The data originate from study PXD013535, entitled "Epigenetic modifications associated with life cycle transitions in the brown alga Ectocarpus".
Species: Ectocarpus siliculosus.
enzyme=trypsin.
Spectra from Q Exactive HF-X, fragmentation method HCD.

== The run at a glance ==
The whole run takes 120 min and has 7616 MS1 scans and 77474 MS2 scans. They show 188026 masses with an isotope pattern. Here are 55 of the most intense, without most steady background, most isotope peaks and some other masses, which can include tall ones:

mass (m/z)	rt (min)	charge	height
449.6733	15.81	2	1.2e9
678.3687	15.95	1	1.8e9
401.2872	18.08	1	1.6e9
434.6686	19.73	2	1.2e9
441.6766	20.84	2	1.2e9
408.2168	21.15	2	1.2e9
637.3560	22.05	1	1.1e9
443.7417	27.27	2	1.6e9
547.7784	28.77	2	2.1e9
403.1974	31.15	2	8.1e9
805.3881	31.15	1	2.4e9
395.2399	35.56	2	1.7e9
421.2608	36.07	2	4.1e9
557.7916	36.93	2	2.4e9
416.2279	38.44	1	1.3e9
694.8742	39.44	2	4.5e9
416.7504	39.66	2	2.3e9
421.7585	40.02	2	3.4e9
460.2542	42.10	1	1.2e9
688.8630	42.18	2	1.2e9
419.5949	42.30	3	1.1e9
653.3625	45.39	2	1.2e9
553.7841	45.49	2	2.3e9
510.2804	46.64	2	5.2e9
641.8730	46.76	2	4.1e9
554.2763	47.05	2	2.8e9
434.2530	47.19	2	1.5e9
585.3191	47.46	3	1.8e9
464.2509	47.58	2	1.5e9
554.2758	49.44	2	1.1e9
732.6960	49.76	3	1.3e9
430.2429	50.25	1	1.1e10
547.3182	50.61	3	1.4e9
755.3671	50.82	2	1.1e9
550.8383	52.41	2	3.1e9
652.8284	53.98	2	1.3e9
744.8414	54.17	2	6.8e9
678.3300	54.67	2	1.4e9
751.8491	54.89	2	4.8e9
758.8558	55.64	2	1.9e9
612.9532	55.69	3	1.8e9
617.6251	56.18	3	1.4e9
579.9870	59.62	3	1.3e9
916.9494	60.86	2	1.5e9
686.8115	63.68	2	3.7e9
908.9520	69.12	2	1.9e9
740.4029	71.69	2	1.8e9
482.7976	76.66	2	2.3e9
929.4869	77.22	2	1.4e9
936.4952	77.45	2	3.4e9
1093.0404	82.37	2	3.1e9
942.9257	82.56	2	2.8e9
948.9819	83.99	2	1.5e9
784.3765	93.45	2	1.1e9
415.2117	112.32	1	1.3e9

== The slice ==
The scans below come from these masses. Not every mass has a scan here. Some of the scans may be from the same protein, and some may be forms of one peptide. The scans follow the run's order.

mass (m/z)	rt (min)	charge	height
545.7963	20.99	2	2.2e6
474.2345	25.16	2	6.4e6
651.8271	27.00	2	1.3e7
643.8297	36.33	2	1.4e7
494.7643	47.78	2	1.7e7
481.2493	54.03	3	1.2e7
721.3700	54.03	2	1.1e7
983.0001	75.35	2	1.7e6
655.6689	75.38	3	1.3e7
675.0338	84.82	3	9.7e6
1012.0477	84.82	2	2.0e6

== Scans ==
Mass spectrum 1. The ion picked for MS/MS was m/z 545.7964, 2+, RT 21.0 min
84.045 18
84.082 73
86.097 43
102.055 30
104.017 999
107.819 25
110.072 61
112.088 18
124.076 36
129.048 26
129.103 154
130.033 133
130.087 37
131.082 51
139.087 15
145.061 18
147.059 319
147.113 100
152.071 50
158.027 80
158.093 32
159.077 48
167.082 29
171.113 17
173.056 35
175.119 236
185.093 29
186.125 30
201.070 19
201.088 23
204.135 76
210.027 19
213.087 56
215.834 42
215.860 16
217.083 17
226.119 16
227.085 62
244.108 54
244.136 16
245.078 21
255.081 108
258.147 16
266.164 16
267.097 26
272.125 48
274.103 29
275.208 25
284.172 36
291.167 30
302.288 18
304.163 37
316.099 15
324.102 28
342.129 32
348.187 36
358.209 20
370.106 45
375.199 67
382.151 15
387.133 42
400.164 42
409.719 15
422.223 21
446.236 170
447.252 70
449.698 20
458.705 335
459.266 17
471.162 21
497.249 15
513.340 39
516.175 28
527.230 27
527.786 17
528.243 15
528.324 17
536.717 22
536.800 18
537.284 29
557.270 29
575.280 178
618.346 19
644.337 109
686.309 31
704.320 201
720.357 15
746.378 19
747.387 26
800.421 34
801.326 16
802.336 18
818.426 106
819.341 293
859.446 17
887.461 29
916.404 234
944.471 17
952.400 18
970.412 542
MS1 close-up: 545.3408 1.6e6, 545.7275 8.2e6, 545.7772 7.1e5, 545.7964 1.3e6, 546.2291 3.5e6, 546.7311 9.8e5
Identified fragments: 84.08 imm(K-NH3), 86.10 imm(L/I), 112.09 imm(R-NH3), 129.10 y1-H2O, 130.09 y1-NH3, 147.11 y1, 186.13 y2-H2O, 204.14 y2, 291.17 y3, 348.19 y4, 447.25 y5, 536.80 precursor-H2O++, 537.28 precursor-NH3++, 644.34 b6, 720.36 y8, 800.42 b8, 887.46 b9, 944.47 b10
Sequences that fit:
1) TRLASDVGSGK	fairly confident
Protein: ADP/ATP translocase (Esi_0211_0009, D7FR66)

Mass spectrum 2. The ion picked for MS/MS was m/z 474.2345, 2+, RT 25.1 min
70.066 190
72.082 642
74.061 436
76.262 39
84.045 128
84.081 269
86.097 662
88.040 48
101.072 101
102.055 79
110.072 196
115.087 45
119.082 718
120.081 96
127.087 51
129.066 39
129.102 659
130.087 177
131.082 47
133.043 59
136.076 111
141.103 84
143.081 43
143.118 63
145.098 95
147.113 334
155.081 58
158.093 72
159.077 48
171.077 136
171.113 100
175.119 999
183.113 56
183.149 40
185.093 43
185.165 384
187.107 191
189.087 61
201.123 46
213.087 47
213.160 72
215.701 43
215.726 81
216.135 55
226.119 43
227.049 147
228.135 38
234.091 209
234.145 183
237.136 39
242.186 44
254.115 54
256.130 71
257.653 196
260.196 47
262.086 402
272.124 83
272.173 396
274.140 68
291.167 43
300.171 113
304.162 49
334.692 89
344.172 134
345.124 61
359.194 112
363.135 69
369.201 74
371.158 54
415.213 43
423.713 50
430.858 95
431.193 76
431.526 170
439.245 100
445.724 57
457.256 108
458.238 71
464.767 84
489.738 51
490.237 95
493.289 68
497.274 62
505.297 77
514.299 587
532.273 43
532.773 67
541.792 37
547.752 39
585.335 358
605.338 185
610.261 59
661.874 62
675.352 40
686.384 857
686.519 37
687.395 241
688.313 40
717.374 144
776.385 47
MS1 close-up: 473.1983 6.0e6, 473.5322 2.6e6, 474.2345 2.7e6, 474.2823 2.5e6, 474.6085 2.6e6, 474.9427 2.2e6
Identified fragments: 70.07 imm(P), 74.06 a1, 84.05 imm(E-H2O), 86.10 imm(L/I), 102.06 imm(E), 133.04 imm(C(cam)), 158.09 y1-NH3, 175.12 y1, 234.09 a2, 257.65 y4++, 262.09 b2, 304.16 y2, 334.69 y6-H2O++, 345.12 b3-H2O, 363.14 b3, 423.71 y7++, 497.27 y4-NH3, 514.30 y4, 585.34 y5, 686.38 y6
Sequences that fit:
1) TC[+57.0215]TAPIER	confident
Protein: ADP/ATP translocase (Esi_0211_0009, D7FR66)

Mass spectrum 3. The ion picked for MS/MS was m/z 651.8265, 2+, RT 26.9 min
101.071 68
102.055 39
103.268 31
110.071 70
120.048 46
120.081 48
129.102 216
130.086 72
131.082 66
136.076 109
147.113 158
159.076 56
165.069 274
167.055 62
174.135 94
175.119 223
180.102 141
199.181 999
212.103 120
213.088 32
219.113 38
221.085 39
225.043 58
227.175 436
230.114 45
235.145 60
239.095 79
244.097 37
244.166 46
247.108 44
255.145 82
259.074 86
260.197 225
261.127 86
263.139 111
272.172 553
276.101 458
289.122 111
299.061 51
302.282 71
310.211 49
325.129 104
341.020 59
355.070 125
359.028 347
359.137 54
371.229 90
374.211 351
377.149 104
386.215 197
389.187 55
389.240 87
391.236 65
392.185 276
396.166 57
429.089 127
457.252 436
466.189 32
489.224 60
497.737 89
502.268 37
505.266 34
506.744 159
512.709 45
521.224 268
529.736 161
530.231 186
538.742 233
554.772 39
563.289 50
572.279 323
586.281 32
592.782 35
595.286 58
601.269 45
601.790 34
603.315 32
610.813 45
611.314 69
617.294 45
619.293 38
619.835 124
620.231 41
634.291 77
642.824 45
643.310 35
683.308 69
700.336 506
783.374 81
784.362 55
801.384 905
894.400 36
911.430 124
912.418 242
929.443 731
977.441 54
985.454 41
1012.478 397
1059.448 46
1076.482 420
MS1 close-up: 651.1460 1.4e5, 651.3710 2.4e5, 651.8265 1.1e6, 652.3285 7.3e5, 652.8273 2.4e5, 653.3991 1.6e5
Identified fragments: 101.07 imm(Q), 175.12 y1, 199.18 a2, 212.10 int NP, 227.18 b2, 230.11 int QT, 255.15 y2-NH3, 261.13 int IM[+15.9949], 272.17 y2, 276.10 int M[+15.9949]Q, 310.21 b3-CH4SO, 359.14 int M[+15.9949]QT-H2O, 374.21 b3, 377.15 int M[+15.9949]QT, 386.22 y3, 389.19 int IM[+15.9949]Q, 457.25 y4, 502.27 b4, 506.74 y9-CH4SO++, 529.74 y9-H2O++, 530.23 y9-NH3++, 538.74 y9++, 563.29 y10-CH4SO++, 572.28 y5, 595.29 y10++, 603.32 b5, 642.82 precursor-H2O++, 643.31 precursor-NH3++, 683.31 y6-NH3, 700.34 y6, 783.37 y7-H2O, 784.36 y7-NH3, 801.38 y7, 911.43 y8-H2O, 912.42 y8-NH3, 929.44 y8, 1012.48 y9-CH4SO, 1059.45 y9-NH3, 1076.48 y9
Sequences that fit:
1) LIM[+15.9949]QTQDANPR	confident
Protein: ADP/ATP translocase (Esi_0211_0009, D7FR66)

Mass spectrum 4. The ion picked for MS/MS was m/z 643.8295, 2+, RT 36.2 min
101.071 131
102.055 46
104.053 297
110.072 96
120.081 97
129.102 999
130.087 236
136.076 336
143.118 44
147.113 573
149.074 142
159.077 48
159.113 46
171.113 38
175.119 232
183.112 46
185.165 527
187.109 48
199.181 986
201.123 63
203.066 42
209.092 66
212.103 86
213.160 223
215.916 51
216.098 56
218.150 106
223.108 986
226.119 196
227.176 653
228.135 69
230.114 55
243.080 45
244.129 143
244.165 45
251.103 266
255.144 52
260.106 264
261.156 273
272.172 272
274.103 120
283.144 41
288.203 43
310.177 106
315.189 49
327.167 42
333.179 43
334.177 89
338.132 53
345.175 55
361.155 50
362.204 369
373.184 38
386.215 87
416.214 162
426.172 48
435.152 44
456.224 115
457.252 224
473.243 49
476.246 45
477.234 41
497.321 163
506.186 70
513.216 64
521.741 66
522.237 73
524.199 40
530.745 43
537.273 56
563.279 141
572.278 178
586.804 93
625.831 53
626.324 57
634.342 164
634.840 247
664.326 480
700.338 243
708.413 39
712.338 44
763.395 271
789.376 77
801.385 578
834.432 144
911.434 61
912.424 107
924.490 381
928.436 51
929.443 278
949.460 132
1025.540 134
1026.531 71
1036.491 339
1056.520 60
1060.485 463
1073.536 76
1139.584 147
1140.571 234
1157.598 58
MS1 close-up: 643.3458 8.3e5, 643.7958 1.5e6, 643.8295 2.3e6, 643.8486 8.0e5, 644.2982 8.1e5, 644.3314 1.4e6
Compared with scan 3, this peptide measures about 15.99 Da lighter. The peaks in common include that scan's y1, y2, y3, y4, y5, y6, y7 and y8. Moved by the same mass, divided by the ion's charge: that scan's y9 to 1060.49, y9++ to 530.75.
Identified fragments: 101.07 imm(Q), 104.05 imm(M), 175.12 y1, 199.18 a2, 227.18 b2, 255.14 y2-NH3, 272.17 y2, 361.16 int MQT, 386.22 y3, 456.22 y8-H2O++, 457.25 y4, 521.74 y9-H2O++, 522.24 y9-NH3++, 530.75 y9++, 572.28 y5, 700.34 y6, 801.39 y7, 911.43 y8-H2O, 912.42 y8-NH3, 929.44 y8, 1060.49 y9
Sequences that fit:
1) LIMQTQDANPR	confident
Protein: ADP/ATP translocase (Esi_0211_0009, D7FR66)

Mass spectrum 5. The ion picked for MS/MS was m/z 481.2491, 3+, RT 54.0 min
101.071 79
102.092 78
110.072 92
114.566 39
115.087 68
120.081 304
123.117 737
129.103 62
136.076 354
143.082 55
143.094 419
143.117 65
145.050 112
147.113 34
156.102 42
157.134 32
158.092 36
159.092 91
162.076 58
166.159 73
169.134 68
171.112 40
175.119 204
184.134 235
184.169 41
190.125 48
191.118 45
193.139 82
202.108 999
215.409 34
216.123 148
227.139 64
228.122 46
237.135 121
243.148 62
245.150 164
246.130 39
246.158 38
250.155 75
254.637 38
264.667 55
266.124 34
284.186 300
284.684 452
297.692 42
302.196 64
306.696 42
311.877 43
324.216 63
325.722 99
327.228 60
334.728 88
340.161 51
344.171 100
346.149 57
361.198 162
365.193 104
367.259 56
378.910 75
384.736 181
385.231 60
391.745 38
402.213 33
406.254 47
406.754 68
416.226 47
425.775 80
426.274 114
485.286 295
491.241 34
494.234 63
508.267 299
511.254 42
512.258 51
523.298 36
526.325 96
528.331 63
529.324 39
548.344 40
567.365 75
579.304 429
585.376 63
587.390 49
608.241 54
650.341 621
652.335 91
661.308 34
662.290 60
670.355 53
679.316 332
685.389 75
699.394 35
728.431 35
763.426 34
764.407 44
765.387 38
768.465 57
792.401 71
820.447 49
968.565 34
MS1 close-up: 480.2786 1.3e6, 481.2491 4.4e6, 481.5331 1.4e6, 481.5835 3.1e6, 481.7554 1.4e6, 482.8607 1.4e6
Identified fragments: 101.07 imm(Q), 110.07 imm(H), 120.08 imm(F), 158.09 y1-NH3, 159.09 imm(W), 175.12 y1, 237.14 b2, 254.64 y3++, 340.16 b6++, 344.17 y2-NH3, 361.20 y2, 365.19 b3, 402.21 y7-NH3++, 491.24 y3-NH3, 494.23 b4, 508.27 y3, 579.30 y4, 650.34 y5, 661.31 b6-H2O, 662.29 b6-NH3, 679.32 b6, 763.43 y6, 764.41 a7, 792.40 b7, 820.45 y7
Sequences that fit:
1) VHQEQGLAAFWR	confident
Protein: ADP/ATP translocase (Esi_0211_0009, D7FR66)

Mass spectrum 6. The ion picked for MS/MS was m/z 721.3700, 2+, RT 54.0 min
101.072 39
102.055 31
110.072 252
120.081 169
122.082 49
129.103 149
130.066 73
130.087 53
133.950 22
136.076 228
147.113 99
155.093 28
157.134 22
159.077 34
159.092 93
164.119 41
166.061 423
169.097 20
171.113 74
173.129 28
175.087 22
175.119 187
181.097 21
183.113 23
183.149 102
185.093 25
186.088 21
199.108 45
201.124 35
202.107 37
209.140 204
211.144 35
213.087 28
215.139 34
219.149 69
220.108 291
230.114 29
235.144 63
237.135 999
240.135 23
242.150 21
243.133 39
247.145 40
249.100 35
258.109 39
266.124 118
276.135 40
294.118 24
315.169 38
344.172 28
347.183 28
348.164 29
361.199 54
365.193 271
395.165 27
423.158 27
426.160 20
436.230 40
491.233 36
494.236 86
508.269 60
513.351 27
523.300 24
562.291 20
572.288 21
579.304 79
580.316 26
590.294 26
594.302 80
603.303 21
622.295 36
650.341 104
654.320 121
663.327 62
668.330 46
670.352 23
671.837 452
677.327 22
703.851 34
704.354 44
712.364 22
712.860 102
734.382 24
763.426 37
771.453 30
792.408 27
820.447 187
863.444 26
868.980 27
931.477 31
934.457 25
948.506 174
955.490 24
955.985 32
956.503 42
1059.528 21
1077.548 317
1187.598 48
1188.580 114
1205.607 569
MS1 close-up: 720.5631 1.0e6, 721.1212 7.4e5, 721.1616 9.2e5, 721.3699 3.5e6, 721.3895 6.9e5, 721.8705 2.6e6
The same neutral mass as scan 5, at another charge and at about the same time. The peaks in common include scan 5's b7, y1, y2, y3, y4, y5, y6 and y7.
Identified fragments: 101.07 imm(Q), 102.06 imm(E), 110.07 imm(H), 120.08 imm(F), 159.09 imm(W), 171.11 int GL, 175.12 y1, 186.09 int QG, 209.14 a2, 230.11 int QE-CO, 237.14 b2, 242.15 int GLA, 258.11 int QE, 266.12 int HQ, 344.17 y2-NH3, 347.18 b3-H2O, 348.16 b3-NH3, 361.20 y2, 365.19 b3, 395.17 int HQE, 494.24 b4, 508.27 y3, 579.30 y4, 594.30 y10-H2O++, 603.30 y10++, 622.30 b5, 650.34 y5, 663.33 y11-NH3++, 671.84 y11++, 712.36 precursor-H2O++, 712.86 precursor-NH3++, 763.43 y6, 792.41 b7, 820.45 y7, 863.44 b8, 931.48 y8-NH3, 948.51 y8, 1059.53 y9-H2O, 1077.55 y9, 1187.60 y10-H2O, 1188.58 y10-NH3, 1205.61 y10
Sequences that fit:
1) VHQEQGLAAFWR	confident
Protein: ADP/ATP translocase (Esi_0211_0009, D7FR66)

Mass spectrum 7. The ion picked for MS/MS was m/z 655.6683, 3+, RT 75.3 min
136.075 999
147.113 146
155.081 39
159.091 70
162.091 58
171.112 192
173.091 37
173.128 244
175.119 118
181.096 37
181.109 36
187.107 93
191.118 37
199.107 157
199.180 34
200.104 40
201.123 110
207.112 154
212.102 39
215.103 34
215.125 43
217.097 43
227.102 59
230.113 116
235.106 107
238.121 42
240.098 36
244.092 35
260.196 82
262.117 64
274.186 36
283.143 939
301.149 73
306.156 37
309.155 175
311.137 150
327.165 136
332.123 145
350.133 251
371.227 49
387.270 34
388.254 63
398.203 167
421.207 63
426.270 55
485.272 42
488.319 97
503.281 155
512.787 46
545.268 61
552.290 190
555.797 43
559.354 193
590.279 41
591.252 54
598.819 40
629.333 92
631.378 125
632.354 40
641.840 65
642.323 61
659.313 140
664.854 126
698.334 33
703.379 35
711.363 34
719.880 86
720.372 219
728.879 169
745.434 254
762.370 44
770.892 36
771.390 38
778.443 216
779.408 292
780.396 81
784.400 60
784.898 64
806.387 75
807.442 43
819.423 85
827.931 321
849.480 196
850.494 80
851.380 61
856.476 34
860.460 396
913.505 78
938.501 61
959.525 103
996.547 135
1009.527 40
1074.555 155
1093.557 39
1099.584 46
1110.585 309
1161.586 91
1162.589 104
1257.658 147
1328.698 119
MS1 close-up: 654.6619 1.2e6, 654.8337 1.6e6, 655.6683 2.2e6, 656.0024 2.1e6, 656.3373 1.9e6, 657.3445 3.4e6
Identified fragments: 136.08 imm(Y), 147.11 y1, 171.11 int PT-CO, 181.10 int PT-H2O, 199.11 int PT, 200.10 int QA, 212.10 int TQ-H2O, 230.11 int TQ, 244.09 int DQ, 260.20 y2, 262.12 int FN, 283.14 a2, 301.15 int TQA, 309.16 int PTQ-H2O, 311.14 b2, 327.17 int PTQ, 371.23 y3-NH3, 388.25 y3, 398.20 int PTQA, 485.27 y4-H2O, 503.28 y4, 545.27 int PTQAF, 552.29 y14+++, 555.80 y9++, 629.33 y10++, 631.38 y5, 659.31 int PTQAFN, 664.85 y11++, 719.88 y12-H2O++, 720.37 y12-NH3++, 728.88 y12++, 770.89 y13-NH3++, 771.39 y13-NH3++ isotope, 778.44 y6, 779.41 y13++, 819.42 y14-NH3++, 827.93 y14++, 849.48 y7, 996.55 y8, 1093.56 y9-NH3, 1110.59 y9, 1257.66 y10, 1328.70 y11
Sequences that fit:
1) YFPTQAFNFAFKDQIK	confident
Protein: ADP/ATP translocase (Esi_0211_0009, D7FR66)

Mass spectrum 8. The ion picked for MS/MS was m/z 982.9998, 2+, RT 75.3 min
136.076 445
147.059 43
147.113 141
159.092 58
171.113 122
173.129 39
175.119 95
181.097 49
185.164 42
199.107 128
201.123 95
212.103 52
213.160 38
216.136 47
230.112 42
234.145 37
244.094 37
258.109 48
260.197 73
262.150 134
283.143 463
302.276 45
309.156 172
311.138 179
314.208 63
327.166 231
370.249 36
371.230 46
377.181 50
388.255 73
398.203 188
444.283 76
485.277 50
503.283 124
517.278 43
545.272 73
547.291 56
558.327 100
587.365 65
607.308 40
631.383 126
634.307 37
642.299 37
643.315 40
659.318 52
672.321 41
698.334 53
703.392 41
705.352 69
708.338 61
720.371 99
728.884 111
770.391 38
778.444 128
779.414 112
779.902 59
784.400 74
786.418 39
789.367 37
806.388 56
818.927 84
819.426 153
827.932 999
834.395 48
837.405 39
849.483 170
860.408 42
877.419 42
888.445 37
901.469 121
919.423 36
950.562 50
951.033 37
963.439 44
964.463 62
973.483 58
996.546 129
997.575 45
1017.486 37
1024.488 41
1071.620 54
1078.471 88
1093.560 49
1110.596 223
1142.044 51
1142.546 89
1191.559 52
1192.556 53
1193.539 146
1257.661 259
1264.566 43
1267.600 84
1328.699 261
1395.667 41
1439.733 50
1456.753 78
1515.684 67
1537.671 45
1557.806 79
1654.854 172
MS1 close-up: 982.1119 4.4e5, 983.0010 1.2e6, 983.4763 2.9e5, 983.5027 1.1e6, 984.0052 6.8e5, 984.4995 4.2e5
The same neutral mass as scan 7, at another charge and at about the same time. The peaks in common include that scan's y7, y8, y9, y10, y11, y12++, y13++ and y14++.
Identified fragments: 136.08 imm(Y), 147.11 y1, 171.11 int PT-CO, 181.10 int PT-H2O, 199.11 int PT, 212.10 int TQ-H2O, 230.11 int TQ, 244.09 int DQ, 260.20 y2, 283.14 a2, 309.16 int PTQ-H2O, 311.14 b2, 327.17 int PTQ, 371.23 y3-NH3, 388.26 y3, 398.20 int PTQA, 485.28 y4-H2O, 503.28 y4, 545.27 int PTQAF, 547.29 y9-NH3++, 631.38 y5, 659.32 int PTQAFN, 708.34 b6, 720.37 y12-NH3++, 728.88 y12++, 770.39 y13-H2O++, 778.44 y6, 779.41 y13++, 789.37 b13++, 818.93 y14-H2O++, 819.43 y14-NH3++, 827.93 y14++, 849.48 y7, 901.47 y15++, 996.55 y8, 1093.56 y9-NH3, 1110.60 y9, 1257.66 y10, 1328.70 y11, 1439.73 y12-NH3, 1456.75 y12, 1557.81 y13, 1654.85 y14
Sequences that fit:
1) YFPTQAFNFAFKDQIK	confident
Protein: ADP/ATP translocase (Esi_0211_0009, D7FR66)

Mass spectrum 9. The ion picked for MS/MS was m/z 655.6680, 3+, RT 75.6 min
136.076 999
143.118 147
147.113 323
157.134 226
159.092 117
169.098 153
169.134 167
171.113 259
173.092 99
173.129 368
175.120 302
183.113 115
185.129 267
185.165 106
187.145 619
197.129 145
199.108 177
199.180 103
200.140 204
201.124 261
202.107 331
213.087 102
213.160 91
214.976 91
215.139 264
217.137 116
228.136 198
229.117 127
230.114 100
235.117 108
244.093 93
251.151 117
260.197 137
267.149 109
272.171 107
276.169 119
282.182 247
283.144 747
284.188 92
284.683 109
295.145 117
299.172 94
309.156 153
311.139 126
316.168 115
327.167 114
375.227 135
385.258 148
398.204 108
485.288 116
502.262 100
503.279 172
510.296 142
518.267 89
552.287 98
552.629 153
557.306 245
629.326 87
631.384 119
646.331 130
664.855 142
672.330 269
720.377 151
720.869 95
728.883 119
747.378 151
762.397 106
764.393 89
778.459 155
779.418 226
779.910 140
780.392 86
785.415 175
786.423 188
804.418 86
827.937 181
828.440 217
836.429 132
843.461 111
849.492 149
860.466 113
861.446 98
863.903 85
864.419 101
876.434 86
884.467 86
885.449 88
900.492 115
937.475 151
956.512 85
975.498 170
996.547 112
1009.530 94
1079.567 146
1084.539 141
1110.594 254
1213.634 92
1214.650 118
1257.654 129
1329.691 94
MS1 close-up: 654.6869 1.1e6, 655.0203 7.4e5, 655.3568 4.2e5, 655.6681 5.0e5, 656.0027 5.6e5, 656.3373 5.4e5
The same precursor as scan 7 and at about the same time. Recurring here: scan 7's y8, y9, y10, y10++, y11++, y12++, y13++ and y14++.
Identified fragments: 136.08 imm(Y), 147.11 y1, 260.20 y2, 283.14 a2, 309.16 int PTQ-H2O, 311.14 b2, 327.17 int PTQ, 398.20 int PTQA, 503.28 y4, 629.33 y10++, 631.38 y5, 664.86 y11++, 720.38 y12-NH3++, 728.88 y12++, 778.46 y6, 779.42 y13++, 827.94 y14++, 828.44 y14++ isotope, 849.49 y7, 996.55 y8, 1110.59 y9, 1257.65 y10
Sequences that fit:
1) YFPTQAFNFAFKDQIK	confident
Protein: ADP/ATP translocase (Esi_0211_0009, D7FR66)

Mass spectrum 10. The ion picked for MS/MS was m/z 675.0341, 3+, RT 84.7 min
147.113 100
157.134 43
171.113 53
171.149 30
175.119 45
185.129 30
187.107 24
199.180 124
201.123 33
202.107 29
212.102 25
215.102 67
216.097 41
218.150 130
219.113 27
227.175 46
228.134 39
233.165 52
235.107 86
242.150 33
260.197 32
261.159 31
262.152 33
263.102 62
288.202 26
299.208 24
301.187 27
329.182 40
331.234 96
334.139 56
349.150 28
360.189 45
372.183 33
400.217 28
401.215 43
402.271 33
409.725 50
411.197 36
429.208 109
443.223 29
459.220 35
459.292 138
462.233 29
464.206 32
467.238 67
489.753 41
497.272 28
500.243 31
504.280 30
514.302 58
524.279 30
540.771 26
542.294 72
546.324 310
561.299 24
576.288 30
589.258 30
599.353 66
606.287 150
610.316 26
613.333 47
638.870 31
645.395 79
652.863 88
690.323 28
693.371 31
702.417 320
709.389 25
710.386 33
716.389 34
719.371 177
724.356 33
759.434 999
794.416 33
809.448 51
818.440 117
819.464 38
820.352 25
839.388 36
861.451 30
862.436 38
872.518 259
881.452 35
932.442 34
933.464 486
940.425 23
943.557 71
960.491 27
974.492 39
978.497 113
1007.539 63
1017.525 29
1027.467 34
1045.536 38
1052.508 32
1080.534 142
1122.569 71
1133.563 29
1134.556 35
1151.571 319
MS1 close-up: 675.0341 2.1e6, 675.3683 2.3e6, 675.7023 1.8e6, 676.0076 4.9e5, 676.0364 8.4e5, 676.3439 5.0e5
Identified fragments: 147.11 y1, 157.13 int AL-CO, 171.11 int LG, 185.13 int AL, 187.11 int VS, 201.12 y2-NH3, 215.10 int VD, 216.10 int SGA, 218.15 y2, 219.11 int FA, 228.13 int LGG, 233.17 int FL-CO, 235.11 int DF-CO, 242.15 int ALG, 261.16 int FL, 263.10 int DF, 329.18 int SGAI, 331.23 y3, 334.14 int DFA, 349.15 int SNF, 360.19 b6++, 402.27 y4, 409.73 b7++, 459.22 b4, 459.29 y5, 462.23 int SNFL, 467.24 b8++, 540.77 b9++, 546.32 y6, 576.29 b10++, 589.26 b5-NH3, 606.29 b5, 645.40 y7, 652.86 y14++, 702.42 y8, 719.37 b6, 759.43 y9, 818.44 b7, 872.52 y10, 933.46 b8, 943.56 y11, 1080.53 b9, 1133.56 b10-H2O, 1134.56 b10-NH3, 1151.57 b10
Sequences that fit:
1) KESNFLVDFALGGVSGAIAK	confident
Protein: ADP/ATP translocase (Esi_0211_0009, D7FR66)

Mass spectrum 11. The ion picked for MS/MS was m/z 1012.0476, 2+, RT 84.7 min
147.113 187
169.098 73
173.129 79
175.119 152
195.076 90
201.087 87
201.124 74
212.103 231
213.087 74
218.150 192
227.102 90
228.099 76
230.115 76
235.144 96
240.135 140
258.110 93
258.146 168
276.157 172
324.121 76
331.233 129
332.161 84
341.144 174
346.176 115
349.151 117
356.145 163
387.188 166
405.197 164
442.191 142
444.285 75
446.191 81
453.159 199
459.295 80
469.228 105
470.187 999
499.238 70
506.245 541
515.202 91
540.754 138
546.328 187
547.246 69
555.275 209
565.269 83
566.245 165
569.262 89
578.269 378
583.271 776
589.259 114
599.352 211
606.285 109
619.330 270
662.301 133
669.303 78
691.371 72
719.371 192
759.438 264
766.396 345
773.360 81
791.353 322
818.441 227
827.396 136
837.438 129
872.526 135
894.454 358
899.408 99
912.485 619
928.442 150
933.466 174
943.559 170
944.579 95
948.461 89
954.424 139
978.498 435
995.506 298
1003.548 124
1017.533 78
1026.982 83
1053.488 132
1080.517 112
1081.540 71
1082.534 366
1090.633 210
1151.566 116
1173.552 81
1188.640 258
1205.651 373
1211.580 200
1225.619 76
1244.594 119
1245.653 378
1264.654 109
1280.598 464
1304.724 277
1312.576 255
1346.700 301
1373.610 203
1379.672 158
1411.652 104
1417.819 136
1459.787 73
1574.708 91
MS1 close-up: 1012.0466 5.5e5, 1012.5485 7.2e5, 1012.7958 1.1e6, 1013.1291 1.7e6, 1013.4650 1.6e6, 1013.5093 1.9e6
Same neutral mass as scan 10, at another charge and at about the same time. Recurring here: scan 10's y1, y2, y3, y5, y6, y9, y10 and y11.
Identified fragments: 147.11 y1, 201.12 y2-NH3, 218.15 y2, 240.14 b2-H2O, 258.15 b2, 331.23 y3, 349.15 int SNF, 442.19 b4-NH3, 459.30 y5, 546.33 y6, 589.26 b5-NH3, 606.29 b5, 719.37 b6, 759.44 y9, 818.44 b7, 872.53 y10, 894.45 b18-H2O++, 933.47 b8, 943.56 y11, 1003.55 precursor-NH3++, 1080.52 b9, 1090.63 y12, 1151.57 b10, 1188.64 y13-NH3, 1205.65 y13, 1264.65 b11, 1304.72 y14, 1417.82 y15
Sequences that fit:
1) KESNFLVDFALGGVSGAIAK	confident
Protein: ADP/ATP translocase (Esi_0211_0009, D7FR66)

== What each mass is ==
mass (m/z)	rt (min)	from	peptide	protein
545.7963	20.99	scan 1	TRLASDVGSGK	ADP/ATP translocase (D7FR66)
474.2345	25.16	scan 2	TC[+57.0215]TAPIER	ADP/ATP translocase (D7FR66)
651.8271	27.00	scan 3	LIM[+15.9949]QTQDANPR	ADP/ATP translocase (D7FR66)
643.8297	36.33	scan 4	LIMQTQDANPR	ADP/ATP translocase (D7FR66)
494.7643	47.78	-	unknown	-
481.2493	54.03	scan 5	VHQEQGLAAFWR	ADP/ATP translocase (D7FR66)
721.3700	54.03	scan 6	VHQEQGLAAFWR	ADP/ATP translocase (D7FR66)
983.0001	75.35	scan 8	YFPTQAFNFAFKDQIK	ADP/ATP translocase (D7FR66)
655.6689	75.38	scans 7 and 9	YFPTQAFNFAFKDQIK	ADP/ATP translocase (D7FR66)
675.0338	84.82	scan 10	KESNFLVDFALGGVSGAIAK	ADP/ATP translocase (D7FR66)
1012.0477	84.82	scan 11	KESNFLVDFALGGVSGAIAK	ADP/ATP translocase (D7FR66)

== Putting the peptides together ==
- Scans 1, 2, 3, 4, 5, 6, 7, 8, 9, 10 and 11: 6 peptides of ADP/ATP translocase (Esi_0211_0009, D7FR66). These scans cover residues 5-32, 35-45, 64-75, 84-99 and 141-151 of its 305 residues.